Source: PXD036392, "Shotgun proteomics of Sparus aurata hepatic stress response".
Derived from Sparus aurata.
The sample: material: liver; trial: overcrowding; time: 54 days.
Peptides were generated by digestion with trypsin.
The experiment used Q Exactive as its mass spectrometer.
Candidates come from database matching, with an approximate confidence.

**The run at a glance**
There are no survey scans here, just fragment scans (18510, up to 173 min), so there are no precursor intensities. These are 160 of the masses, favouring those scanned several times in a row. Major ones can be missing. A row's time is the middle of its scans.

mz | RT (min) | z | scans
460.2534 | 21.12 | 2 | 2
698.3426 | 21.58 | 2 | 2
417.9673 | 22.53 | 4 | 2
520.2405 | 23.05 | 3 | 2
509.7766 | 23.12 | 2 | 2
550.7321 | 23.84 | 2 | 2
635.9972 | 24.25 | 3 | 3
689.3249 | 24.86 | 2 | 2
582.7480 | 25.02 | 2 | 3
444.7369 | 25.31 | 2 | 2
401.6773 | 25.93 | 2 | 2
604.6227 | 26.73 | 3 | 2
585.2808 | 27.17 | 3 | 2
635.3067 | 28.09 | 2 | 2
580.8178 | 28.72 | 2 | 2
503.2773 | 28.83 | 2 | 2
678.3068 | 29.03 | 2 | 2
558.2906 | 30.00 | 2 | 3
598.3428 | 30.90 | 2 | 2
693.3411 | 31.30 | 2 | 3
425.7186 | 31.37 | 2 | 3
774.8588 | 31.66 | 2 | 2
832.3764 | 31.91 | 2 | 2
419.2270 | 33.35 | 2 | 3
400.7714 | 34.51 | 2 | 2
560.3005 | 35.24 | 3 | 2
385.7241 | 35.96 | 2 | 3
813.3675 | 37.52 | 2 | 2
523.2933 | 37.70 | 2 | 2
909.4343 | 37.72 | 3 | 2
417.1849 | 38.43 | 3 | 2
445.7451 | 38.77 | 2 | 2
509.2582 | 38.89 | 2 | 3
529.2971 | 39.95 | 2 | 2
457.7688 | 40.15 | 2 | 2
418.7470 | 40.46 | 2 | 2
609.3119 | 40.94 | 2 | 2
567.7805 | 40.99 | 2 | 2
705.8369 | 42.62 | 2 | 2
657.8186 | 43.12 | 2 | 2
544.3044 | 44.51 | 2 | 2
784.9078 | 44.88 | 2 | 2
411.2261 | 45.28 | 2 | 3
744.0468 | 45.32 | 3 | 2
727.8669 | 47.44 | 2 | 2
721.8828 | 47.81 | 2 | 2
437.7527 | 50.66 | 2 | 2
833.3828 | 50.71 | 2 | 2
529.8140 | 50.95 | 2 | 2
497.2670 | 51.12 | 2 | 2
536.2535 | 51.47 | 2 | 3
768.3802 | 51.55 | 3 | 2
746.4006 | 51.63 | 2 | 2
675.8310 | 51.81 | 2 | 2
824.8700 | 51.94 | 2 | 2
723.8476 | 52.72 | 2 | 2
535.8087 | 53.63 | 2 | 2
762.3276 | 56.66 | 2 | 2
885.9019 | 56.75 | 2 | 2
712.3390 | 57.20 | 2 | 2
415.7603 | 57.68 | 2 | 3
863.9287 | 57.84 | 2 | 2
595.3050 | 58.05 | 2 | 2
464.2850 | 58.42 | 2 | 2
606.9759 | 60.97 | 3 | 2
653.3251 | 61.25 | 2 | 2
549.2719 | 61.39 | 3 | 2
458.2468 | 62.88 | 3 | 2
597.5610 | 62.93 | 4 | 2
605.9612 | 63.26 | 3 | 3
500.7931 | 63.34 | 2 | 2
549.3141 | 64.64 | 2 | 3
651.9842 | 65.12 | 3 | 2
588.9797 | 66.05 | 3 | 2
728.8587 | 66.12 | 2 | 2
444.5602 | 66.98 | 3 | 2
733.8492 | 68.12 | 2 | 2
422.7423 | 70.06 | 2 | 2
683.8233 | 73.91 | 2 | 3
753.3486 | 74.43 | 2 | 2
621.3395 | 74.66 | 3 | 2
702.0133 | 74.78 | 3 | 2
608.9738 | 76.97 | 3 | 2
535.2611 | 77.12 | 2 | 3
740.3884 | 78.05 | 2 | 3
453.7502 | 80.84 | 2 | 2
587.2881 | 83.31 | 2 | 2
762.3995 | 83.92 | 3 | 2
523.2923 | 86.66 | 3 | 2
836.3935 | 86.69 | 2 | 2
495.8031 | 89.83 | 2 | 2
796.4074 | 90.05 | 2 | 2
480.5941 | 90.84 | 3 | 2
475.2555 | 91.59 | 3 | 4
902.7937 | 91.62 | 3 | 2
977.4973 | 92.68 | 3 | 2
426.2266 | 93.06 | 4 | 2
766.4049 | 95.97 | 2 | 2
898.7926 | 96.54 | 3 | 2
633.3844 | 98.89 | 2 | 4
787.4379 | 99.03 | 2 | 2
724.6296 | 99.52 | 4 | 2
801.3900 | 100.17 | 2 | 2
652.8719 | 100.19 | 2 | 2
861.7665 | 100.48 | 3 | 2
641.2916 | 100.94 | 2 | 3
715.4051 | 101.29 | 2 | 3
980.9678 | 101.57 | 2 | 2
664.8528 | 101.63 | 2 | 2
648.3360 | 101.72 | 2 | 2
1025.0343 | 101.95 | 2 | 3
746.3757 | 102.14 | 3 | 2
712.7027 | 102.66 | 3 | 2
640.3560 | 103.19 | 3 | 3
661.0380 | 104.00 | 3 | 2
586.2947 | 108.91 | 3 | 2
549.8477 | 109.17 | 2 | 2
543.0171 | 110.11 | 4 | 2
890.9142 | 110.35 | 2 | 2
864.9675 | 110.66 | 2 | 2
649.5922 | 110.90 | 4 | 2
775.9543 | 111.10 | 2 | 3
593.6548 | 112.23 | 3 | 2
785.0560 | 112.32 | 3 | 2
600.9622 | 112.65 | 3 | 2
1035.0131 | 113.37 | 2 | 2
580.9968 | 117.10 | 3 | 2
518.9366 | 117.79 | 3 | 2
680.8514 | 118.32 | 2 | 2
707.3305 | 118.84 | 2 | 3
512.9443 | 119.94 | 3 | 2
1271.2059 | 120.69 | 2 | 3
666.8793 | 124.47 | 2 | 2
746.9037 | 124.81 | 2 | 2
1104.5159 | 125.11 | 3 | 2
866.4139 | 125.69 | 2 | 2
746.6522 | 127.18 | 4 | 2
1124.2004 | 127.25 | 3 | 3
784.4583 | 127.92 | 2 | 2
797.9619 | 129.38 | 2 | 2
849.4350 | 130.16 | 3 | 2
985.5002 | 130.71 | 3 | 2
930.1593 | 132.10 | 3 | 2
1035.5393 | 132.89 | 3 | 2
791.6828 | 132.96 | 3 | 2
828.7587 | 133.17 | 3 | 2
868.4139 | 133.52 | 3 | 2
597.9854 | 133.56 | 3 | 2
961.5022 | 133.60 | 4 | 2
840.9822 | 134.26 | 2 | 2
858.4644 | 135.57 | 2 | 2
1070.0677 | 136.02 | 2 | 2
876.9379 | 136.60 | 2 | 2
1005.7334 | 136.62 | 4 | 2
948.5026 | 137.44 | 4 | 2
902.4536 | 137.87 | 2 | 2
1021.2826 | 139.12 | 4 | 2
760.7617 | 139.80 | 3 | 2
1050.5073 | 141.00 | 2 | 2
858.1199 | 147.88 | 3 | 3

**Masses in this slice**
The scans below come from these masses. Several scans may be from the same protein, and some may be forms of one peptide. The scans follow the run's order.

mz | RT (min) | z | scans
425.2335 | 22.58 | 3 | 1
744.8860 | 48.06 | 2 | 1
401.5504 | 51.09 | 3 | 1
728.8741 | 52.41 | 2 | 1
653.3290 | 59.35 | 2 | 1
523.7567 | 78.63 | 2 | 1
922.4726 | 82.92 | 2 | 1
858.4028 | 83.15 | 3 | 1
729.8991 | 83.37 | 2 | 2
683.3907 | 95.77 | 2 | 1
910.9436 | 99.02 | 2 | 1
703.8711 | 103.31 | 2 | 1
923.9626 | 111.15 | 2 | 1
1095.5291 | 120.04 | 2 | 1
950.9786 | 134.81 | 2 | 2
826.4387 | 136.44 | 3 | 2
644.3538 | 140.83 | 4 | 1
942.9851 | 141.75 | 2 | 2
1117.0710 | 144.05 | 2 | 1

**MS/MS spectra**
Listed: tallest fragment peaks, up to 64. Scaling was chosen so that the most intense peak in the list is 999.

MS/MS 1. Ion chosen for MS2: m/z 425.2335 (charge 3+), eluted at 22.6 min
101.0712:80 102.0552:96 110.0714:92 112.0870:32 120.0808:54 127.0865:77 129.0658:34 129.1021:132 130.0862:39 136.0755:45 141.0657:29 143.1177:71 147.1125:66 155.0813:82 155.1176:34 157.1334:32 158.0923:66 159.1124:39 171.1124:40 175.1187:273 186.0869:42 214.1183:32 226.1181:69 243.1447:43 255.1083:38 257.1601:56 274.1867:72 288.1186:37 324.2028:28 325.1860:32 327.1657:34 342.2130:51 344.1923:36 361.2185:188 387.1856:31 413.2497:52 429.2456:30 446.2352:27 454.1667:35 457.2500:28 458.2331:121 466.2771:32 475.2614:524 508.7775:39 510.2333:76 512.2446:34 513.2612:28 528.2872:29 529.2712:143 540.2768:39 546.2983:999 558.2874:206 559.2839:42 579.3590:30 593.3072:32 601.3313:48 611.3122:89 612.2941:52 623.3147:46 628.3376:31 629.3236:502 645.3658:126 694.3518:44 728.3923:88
Potential peptides: {"KNVSEAVANSVR": 0.99}
From: Triosephosphate isomerase (TPI1, A0A671Y7U2)
Ions assigned: y1 (175.12), y2 (274.19), y3 (361.22), y4 (475.26), y5 (546.30), y6 (645.37), b2 (243.14), b3 (342.21), b4 (429.25), b5 (558.29), b6 (629.32), b7 (728.39), y1-NH3 (158.09), y2-NH3 (257.16), y3-NH3 (344.19), y4-H2O (457.25), y4-NH3 (458.23), y5-H2O (528.29), y5-NH3 (529.27), y6-NH3 (628.34), b2-NH3 (226.12), b3-H2O (324.20), b3-NH3 (325.19), b5-H2O (540.28), b6-H2O (611.31), b6-NH3 (612.29), a6 (601.33), internal AV-CO (143.12), internal AV (171.11), internal AN (186.09), internal NV (214.12), internal SEA (288.12), internal VSEA (387.19), imm E (102.06), imm R-NH3 (112.09)

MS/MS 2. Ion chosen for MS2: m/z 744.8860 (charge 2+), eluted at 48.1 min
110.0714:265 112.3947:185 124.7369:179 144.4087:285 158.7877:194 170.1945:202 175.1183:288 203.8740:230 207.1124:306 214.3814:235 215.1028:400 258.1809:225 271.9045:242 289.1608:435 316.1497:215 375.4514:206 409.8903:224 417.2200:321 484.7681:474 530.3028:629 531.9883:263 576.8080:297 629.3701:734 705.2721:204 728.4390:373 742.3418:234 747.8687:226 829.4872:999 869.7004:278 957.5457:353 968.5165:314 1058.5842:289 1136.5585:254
Potential peptides: {"VDTDTQTVVLQGGR": 0.99}
From: Ferroptosis suppressor protein 1 (AIFM2, A0A671Y4J6)
Ions assigned: y1 (175.12), y3 (289.16), y4 (417.22), y5 (530.30), y6 (629.37), y7 (728.44), y8 (829.49), y9 (957.55), y10 (1058.58), b2 (215.10), b3 (316.15)

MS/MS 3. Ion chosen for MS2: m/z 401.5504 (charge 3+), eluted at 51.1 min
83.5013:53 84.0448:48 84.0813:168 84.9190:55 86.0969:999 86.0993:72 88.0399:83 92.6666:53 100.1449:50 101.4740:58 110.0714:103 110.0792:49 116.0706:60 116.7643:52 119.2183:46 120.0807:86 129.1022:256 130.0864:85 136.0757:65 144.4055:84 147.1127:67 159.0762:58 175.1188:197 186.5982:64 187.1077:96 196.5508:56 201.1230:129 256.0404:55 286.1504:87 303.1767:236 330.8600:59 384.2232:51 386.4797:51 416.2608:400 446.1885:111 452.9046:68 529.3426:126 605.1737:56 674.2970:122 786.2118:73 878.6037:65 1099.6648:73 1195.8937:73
Potential peptides: {"DKSDIDILQR": 0.99}
From: Peroxisomal sarcosine oxidase (PIPOX, A0A671X410)
Ions assigned: y1 (175.12), y2 (303.18), y3 (416.26), y4 (529.34), b4 (446.19), b6 (674.30), y2-NH3 (286.15), a1 (88.04), imm Q-NH3 (84.04), imm K-NH3 (84.08), imm L/I (86.10)

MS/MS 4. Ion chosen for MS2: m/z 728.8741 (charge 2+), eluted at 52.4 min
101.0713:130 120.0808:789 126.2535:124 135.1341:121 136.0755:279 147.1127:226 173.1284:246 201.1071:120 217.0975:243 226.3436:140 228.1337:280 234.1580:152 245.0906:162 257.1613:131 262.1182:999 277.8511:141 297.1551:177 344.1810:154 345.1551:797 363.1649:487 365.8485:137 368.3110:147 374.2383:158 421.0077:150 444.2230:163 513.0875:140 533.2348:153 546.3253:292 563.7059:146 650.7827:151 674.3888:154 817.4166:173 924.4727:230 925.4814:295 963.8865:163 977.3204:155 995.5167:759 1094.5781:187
Potential peptides: {"FNTVASYQTAVQK": 0.99}
From: Ferroptosis suppressor protein 1 (AIFM2, A0A671Y4J6)
Ions assigned: y1 (147.11), y3 (374.24), y5 (546.33), y6 (674.39), y8 (924.47), y9 (995.52), y10 (1094.58), b2 (262.12), b3 (363.16), y2-H2O (257.16), b2-NH3 (245.09), b3-H2O (345.16), b4-H2O (444.22), internal VQ (228.13), imm Q (101.07), imm F (120.08), imm Y (136.08)

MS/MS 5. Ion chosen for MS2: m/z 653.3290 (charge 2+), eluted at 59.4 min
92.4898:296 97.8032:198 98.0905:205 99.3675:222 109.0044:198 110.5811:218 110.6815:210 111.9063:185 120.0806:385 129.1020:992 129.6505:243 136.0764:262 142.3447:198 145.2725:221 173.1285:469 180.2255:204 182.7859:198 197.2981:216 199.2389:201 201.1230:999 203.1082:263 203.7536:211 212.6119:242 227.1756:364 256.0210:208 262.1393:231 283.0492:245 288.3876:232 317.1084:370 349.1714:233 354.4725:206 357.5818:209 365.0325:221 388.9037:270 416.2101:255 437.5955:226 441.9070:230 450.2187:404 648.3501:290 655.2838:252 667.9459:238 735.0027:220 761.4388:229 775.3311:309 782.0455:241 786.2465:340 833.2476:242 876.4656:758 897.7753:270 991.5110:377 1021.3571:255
Potential peptides: {"SGGDIDIVVTSDK": 0.99}
From: Proline-rich coiled-coil 1 (PRRC1, A0A671VMJ7)
Ions assigned: y2 (262.14), y3 (349.17), y4 (450.22), y6 (648.35), y7 (761.44), y8 (876.47), b4 (317.11), y1-H2O (129.10)

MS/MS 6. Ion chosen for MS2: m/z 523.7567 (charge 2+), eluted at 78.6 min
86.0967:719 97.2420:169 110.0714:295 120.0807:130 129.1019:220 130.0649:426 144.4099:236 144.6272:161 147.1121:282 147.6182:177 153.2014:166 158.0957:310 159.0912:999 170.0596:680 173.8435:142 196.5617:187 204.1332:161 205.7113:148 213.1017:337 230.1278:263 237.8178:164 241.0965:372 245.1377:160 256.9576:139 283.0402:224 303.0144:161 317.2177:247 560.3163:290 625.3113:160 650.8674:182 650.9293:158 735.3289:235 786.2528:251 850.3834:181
Potential peptides: unidentified

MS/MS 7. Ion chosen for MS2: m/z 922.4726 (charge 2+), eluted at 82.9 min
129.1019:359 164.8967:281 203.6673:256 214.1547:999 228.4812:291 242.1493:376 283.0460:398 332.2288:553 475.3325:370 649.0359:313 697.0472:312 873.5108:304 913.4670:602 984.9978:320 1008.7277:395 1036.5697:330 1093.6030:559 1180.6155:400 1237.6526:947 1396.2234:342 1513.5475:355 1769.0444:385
Potential peptides: {"QIMSFGSGYGGNSLLGKK": 0.90}
From: phosphoenolpyruvate carboxykinase (GTP) (LOC115570473, A0A671VLK4)
Ions assigned: y3 (332.23), y9 (873.51), y10 (1036.57), y11 (1093.60), y12 (1180.62), y13 (1237.65), b2 (242.15), y1-H2O (129.10), a2 (214.15), prec-H2O²⁺ (913.47)

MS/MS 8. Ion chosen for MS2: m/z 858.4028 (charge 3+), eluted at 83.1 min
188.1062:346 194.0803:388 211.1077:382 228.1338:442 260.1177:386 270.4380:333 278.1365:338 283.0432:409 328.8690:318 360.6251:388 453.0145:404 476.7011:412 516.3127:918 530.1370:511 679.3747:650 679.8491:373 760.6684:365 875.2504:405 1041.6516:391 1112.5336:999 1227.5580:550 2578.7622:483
Potential peptides: {"VQPQEHVIDQGDDGDNFYVIER": 0.60}
From: cAMP-dependent protein kinase type II-alpha regulatory subunit (PRKAR2A, A0A671YT49), if the peptide is right
Ions assigned: y4 (516.31), y5 (679.37), y9 (1112.53), y10 (1227.56), b2 (228.13), b2-NH3 (211.11)

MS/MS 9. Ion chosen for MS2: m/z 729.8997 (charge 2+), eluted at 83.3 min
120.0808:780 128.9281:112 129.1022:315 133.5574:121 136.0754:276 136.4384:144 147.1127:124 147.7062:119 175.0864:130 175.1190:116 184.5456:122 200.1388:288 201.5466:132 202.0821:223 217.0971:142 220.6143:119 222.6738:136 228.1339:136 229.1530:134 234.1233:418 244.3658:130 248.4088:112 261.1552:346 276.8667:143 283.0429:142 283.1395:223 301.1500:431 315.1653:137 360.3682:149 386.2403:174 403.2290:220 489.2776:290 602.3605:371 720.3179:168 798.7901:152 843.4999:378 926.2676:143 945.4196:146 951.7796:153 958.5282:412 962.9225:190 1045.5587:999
Potential peptides: {"VSNLSDLQLNVTR": 0.99}
From: Ferroptosis suppressor protein 1 (AIFM2, A0A671Y4J6)
Ions assigned: y1 (175.12), y4 (489.28), y5 (602.36), y7 (843.50), y8 (958.53), y9 (1045.56), b3 (301.15), b3-H2O (283.14), internal SNL (315.17)

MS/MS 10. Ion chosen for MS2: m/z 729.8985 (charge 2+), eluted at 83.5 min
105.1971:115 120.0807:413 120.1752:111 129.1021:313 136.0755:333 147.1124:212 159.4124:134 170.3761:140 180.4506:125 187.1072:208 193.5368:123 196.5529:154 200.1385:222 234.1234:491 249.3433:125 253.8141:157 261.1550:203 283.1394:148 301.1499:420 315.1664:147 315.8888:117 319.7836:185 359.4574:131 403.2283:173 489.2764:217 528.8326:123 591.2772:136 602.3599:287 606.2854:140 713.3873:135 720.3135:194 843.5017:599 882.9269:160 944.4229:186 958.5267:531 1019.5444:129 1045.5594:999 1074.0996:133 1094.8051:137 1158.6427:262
The same precursor as scan 9 and at about the same time. Recurring here: that scan's b3, y4, y5, y7, y8 and y9.
Potential peptides: {"VSNLSDLQLNVTR": 0.99}
From: Ferroptosis suppressor protein 1 (AIFM2, A0A671Y4J6)
Ions assigned: y4 (489.28), y5 (602.36), y7 (843.50), y8 (958.53), y9 (1045.56), y10 (1158.64), b2 (187.11), b3 (301.15), y6-NH3 (713.39), b3-H2O (283.14), internal SNL (315.17)

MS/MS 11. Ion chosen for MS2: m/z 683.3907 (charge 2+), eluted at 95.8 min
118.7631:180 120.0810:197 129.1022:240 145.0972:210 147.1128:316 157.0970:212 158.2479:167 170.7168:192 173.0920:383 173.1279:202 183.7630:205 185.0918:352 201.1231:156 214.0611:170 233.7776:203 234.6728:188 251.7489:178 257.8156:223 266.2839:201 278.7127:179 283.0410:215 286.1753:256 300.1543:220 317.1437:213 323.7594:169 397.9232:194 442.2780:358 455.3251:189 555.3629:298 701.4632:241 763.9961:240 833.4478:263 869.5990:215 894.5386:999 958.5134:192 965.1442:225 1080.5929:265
Potential peptides: {"TALADPELLPAVR": 0.90}
From: Ferroptosis suppressor protein 1 (AIFM2, A0A671Y4J6)
Ions assigned: y4 (442.28), y5 (555.36), y8 (894.54), y10 (1080.59), b2 (173.09), b3 (286.18), a2 (145.10), internal LAD (300.15)

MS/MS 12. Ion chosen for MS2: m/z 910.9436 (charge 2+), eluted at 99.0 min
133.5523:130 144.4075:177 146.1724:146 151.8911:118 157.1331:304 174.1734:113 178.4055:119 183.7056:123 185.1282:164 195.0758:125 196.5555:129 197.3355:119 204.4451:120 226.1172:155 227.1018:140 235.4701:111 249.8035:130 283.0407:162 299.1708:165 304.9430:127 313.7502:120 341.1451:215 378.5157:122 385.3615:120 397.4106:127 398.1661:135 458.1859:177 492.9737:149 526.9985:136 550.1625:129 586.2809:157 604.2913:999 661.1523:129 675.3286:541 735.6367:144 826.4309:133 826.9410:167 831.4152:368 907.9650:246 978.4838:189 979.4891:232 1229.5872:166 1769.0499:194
Potential peptides: {"AINPENGFFGVAPGTSDK": 0.90}
From: phosphoenolpyruvate carboxykinase (GTP) (LOC115570473, A0A671VLK4)
Ions assigned: y6 (604.29), y7 (675.33), y9 (831.42), y10 (978.48), b2 (185.13), b3 (299.17), y6-H2O (586.28), a2 (157.13), internal APG (226.12), internal NPE (341.15), internal PENG (398.17), internal PGTSD (458.19), y10+i (979.49)

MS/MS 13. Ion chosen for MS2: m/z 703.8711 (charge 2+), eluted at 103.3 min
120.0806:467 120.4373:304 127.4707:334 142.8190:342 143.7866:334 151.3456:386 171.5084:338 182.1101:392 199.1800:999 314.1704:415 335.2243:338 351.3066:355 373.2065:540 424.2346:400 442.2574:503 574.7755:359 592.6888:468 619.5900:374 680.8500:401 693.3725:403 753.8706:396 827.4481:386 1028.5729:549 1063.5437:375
Potential peptides: {"KNTC[Carbamidomethyl]PLLLVADY": 0.40}
From: ADAM metallopeptidase domain 17a (ADAM17, A0A671YQQ6), if the peptide is right
Ions assigned: y6 (693.37), y9 (1063.54), b7 (827.45)

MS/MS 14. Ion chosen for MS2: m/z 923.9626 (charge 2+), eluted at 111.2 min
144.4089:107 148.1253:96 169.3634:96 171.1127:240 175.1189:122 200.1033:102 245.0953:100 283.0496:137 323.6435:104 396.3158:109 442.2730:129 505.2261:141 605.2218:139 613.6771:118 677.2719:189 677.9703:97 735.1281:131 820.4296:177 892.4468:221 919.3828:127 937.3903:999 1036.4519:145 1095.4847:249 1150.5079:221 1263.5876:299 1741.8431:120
Potential peptides: {"GLAQTLLNVPYGDGDGEK": 0.90}
From: Kynurenine formamidase (AFMID, A0A671TJU1)
Ions assigned: y5 (505.23), y7 (677.27), y9 (937.39), y10 (1036.45), y11 (1150.51), y12 (1263.59), b2 (171.11), y9-H2O (919.38), internal AQ (200.10), internal PYGDGD (605.22)

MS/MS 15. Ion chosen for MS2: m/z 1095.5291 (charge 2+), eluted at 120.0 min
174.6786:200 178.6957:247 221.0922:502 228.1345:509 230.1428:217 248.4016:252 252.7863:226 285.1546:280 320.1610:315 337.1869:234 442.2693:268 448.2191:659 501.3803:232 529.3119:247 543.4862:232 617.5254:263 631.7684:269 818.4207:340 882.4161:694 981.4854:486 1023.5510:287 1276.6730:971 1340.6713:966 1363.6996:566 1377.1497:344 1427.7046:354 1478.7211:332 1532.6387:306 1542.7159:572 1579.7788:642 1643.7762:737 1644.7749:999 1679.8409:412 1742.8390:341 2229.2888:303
Potential peptides: {"YGVQVTDSPYVVASM[Oxidation]GIMTR": 0.55, "YGVQVTDSPYVVASMGIM[Oxidation]TR": 0.35}
From: a variant or close relative of phosphoenolpyruvate carboxykinase (GTP) (LOC115570473, A0A671VLK4)
Ions assigned (top candidate): y8 (882.42), y9 (981.49), y12 (1340.67), y13 (1427.70), y14 (1542.72), y15 (1643.78), y16 (1742.84), b2 (221.09), b3 (320.16), b4 (448.22), y8-CH4SO (818.42), y12-CH4SO (1276.67), y13-CH4SO (1363.70), y14-CH4SO (1478.72), y15-CH4SO (1579.78), internal GVQ (285.15), y15+i (1644.77)

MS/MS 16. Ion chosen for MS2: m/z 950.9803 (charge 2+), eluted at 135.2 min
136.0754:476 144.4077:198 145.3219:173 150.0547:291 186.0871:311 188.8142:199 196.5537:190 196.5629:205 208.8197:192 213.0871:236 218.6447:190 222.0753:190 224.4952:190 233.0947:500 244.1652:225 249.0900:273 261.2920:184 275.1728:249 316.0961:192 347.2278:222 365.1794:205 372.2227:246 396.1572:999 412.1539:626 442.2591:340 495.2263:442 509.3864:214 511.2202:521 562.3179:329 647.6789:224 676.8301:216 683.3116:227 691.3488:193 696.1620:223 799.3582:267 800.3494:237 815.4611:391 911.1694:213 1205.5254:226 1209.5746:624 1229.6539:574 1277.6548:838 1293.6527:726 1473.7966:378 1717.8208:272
Potential peptides: {"TMYVIPFSM[Oxidation]GPVGSALSK": 0.85}
From: phosphoenolpyruvate carboxykinase (GTP) (LOC115570473, A0A671VLK4)
Ions assigned: y3 (347.23), y6 (562.32), y9 (815.46), y13 (1293.65), b2 (233.09), b3 (396.16), b4 (495.23), y13-CH4SO (1229.65), imm Y (136.08)

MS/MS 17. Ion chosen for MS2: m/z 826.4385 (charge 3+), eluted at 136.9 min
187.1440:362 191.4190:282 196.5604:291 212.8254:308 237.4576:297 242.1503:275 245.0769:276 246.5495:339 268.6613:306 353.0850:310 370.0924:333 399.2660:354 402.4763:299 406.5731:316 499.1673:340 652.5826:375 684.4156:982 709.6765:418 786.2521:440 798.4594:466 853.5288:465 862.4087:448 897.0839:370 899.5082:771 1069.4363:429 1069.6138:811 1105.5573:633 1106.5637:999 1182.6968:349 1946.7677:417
Potential peptides: {"DEGWLAEHMLILGITNPQGVKR": 0.90}
From: phosphoenolpyruvate carboxykinase (GTP) (LOC115570473, A0A671VLK4)
Ions assigned: y6 (684.42), y7 (798.46), y8 (899.51), y10 (1069.61), y11 (1182.70), b2 (245.08), b9 (1069.44)

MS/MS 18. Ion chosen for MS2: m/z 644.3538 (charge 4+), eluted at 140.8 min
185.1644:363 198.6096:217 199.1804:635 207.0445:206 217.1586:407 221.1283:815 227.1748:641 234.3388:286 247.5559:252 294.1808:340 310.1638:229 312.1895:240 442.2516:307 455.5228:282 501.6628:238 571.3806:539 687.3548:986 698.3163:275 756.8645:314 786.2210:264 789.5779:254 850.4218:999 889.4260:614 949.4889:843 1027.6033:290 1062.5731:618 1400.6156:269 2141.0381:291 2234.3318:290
Potential peptides: {"TFEQLHATIGHQALDDILPTLLK": 0.60}
From: GCN1 activator of EIF2AK4 (GCN1, A0A671VTA2), if the peptide is right
Ions assigned: y5 (571.38), y9 (1027.60), b16²⁺ (889.43), a2 (221.13)
Another precursor seems to contribute: LLIVYPWTQR, charge 2, m/z 644.87; its peaks: b2 (227.17), y5 (687.35), y6 (850.42), y7 (949.49), y8 (1062.57)

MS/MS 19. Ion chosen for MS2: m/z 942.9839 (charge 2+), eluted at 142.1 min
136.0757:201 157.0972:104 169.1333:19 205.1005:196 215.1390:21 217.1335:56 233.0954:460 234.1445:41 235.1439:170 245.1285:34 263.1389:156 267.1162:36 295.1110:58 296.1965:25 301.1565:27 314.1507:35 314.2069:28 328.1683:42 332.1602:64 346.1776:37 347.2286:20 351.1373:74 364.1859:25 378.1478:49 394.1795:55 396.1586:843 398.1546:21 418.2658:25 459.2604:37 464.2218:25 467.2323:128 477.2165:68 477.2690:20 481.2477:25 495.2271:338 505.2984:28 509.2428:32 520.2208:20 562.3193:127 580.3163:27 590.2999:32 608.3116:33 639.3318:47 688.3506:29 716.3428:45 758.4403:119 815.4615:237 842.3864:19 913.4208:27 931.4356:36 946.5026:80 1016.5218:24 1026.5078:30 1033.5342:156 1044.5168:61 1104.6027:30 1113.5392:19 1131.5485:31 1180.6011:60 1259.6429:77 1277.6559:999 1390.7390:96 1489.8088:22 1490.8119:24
Relative to scan 16, this peptide measures about 15.99 Da lighter. Recurring here: that scan's b2, b3, b4, y3, y6 and y9. Shifted by that mass: scan 16's y13 to 1277.66.
Potential peptides: {"TMYVIPFSMGPVGSALSK": 0.99}
From: phosphoenolpyruvate carboxykinase (GTP) (LOC115570473, A0A671VLK4)
Ions assigned: y2 (234.14), y3 (347.23), y4 (418.27), y5 (505.30), y6 (562.32), y8 (758.44), y9 (815.46), y10 (946.50), y11 (1033.53), y12 (1180.60), y13 (1277.66), y13²⁺ (639.33), y14 (1390.74), y15 (1489.81), b2 (233.10), b3 (396.16), b4 (495.23), b5 (608.31), y13-H2O (1259.64), b3-H2O (378.15), b4-H2O (477.22), b5-H2O (590.30), a2 (205.10), a4 (467.23), a5 (580.32), internal VG (157.10), internal PF-CO (217.13), internal YV-CO (235.14), internal PF (245.13), internal YV (263.14), internal MY-CO (267.12), internal MY (295.11), internal PFS-H2O (314.15), internal PFS (332.16), internal MYV (394.18), internal PFSMG (520.22), imm Y (136.08), y15+i (1490.81)

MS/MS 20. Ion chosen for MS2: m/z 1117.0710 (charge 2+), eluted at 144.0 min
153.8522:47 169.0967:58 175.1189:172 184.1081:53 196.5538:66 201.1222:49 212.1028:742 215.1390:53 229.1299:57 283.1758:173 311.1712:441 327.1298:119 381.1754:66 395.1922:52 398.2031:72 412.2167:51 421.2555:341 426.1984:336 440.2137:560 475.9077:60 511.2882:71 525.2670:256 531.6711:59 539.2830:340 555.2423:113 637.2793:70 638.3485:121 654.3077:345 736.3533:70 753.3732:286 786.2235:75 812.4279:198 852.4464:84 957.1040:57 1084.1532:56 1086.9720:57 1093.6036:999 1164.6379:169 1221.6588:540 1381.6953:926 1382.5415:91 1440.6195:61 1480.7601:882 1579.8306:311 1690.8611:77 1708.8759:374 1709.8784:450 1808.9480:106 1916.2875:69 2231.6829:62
Potential peptides: {"VDPNVEVVC[Carbamidomethyl]GAPAIYLDFVR": 0.99}
From: Triosephosphate isomerase (TPI1, A0A671Y7U2)
Ions assigned: y1 (175.12), y3 (421.26), y6 (812.43), y9 (1093.60), y10 (1164.64), y11 (1221.66), y12 (1381.70), y13 (1480.76), y14 (1579.83), y15 (1708.88), b4 (426.20), b5 (525.27), b6 (654.31), b7 (753.37), b8 (852.45), y15-H2O (1690.86), b6-NH3 (637.28), b7-NH3 (736.35), a4 (398.20), internal AP (169.10), internal PN-CO (184.11), internal PN (212.10), internal PNV (311.17), internal DPN (327.13), internal PNVE (440.21), internal PNVEV (539.28), internal PNVEVV (638.35), y15+i (1709.88)

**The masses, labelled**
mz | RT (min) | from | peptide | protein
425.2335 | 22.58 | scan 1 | KNVSEAVANSVR | TPI1
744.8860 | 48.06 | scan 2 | VDTDTQTVVLQGGR | AIFM2
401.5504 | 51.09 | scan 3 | DKSDIDILQR | PIPOX
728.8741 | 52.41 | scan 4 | FNTVASYQTAVQK | AIFM2
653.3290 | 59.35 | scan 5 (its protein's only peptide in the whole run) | SGGDIDIVVTSDK | PRRC1 (rests on one peptide)
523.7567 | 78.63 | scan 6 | unassigned | -
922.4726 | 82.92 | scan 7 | QIMSFGSGYGGNSLLGKK | phosphoenolpyruvate carboxykinase (GTP) (A0A671VLK4)
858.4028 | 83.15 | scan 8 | VQPQEHVIDQGDDGDNFYVIER (uncertain) | PRKAR2A, if the peptide is right
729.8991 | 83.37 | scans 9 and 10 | VSNLSDLQLNVTR | AIFM2
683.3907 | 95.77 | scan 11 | TALADPELLPAVR | AIFM2
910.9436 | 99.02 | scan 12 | AINPENGFFGVAPGTSDK | phosphoenolpyruvate carboxykinase (GTP) (A0A671VLK4)
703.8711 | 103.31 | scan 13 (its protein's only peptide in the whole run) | KNTC[Carbamidomethyl]PLLLVADY (only a guess) | ADAM17, if the peptide is right (rests on one peptide)
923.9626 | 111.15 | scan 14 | GLAQTLLNVPYGDGDGEK | AFMID
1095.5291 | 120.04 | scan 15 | YGVQVTDSPYVVASM[Oxidation]GIMTR (site uncertain) | a variant or close relative of phosphoenolpyruvate carboxykinase (GTP) (A0A671VLK4)
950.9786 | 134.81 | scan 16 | TMYVIPFSM[Oxidation]GPVGSALSK | phosphoenolpyruvate carboxykinase (GTP) (A0A671VLK4)
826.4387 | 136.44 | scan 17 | DEGWLAEHMLILGITNPQGVKR | phosphoenolpyruvate carboxykinase (GTP) (A0A671VLK4)
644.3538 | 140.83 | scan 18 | TFEQLHATIGHQALDDILPTLLK (uncertain) | GCN1, if the peptide is right
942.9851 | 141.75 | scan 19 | TMYVIPFSMGPVGSALSK | phosphoenolpyruvate carboxykinase (GTP) (A0A671VLK4)
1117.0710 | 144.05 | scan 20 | VDPNVEVVC[Carbamidomethyl]GAPAIYLDFVR | TPI1

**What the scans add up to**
- Scans 1 and 20: 2 peptides of Triosephosphate isomerase (TPI1, A0A671Y7U2). These scans cover residues 23-42 and 184-195 of its 238 residues.
- Scans 2, 4, 9, 10 and 11: 4 peptides of Ferroptosis suppressor protein 1 (AIFM2, A0A671Y4J6). These scans cover residues 84-97, 118-130, 176-188 and 208-220 of its 372 residues.
- Scans 7, 12, 15, 16, 17 and 19: 5 peptides of phosphoenolpyruvate carboxykinase (GTP) (LOC115570473, A0A671VLK4) or of its close relatives.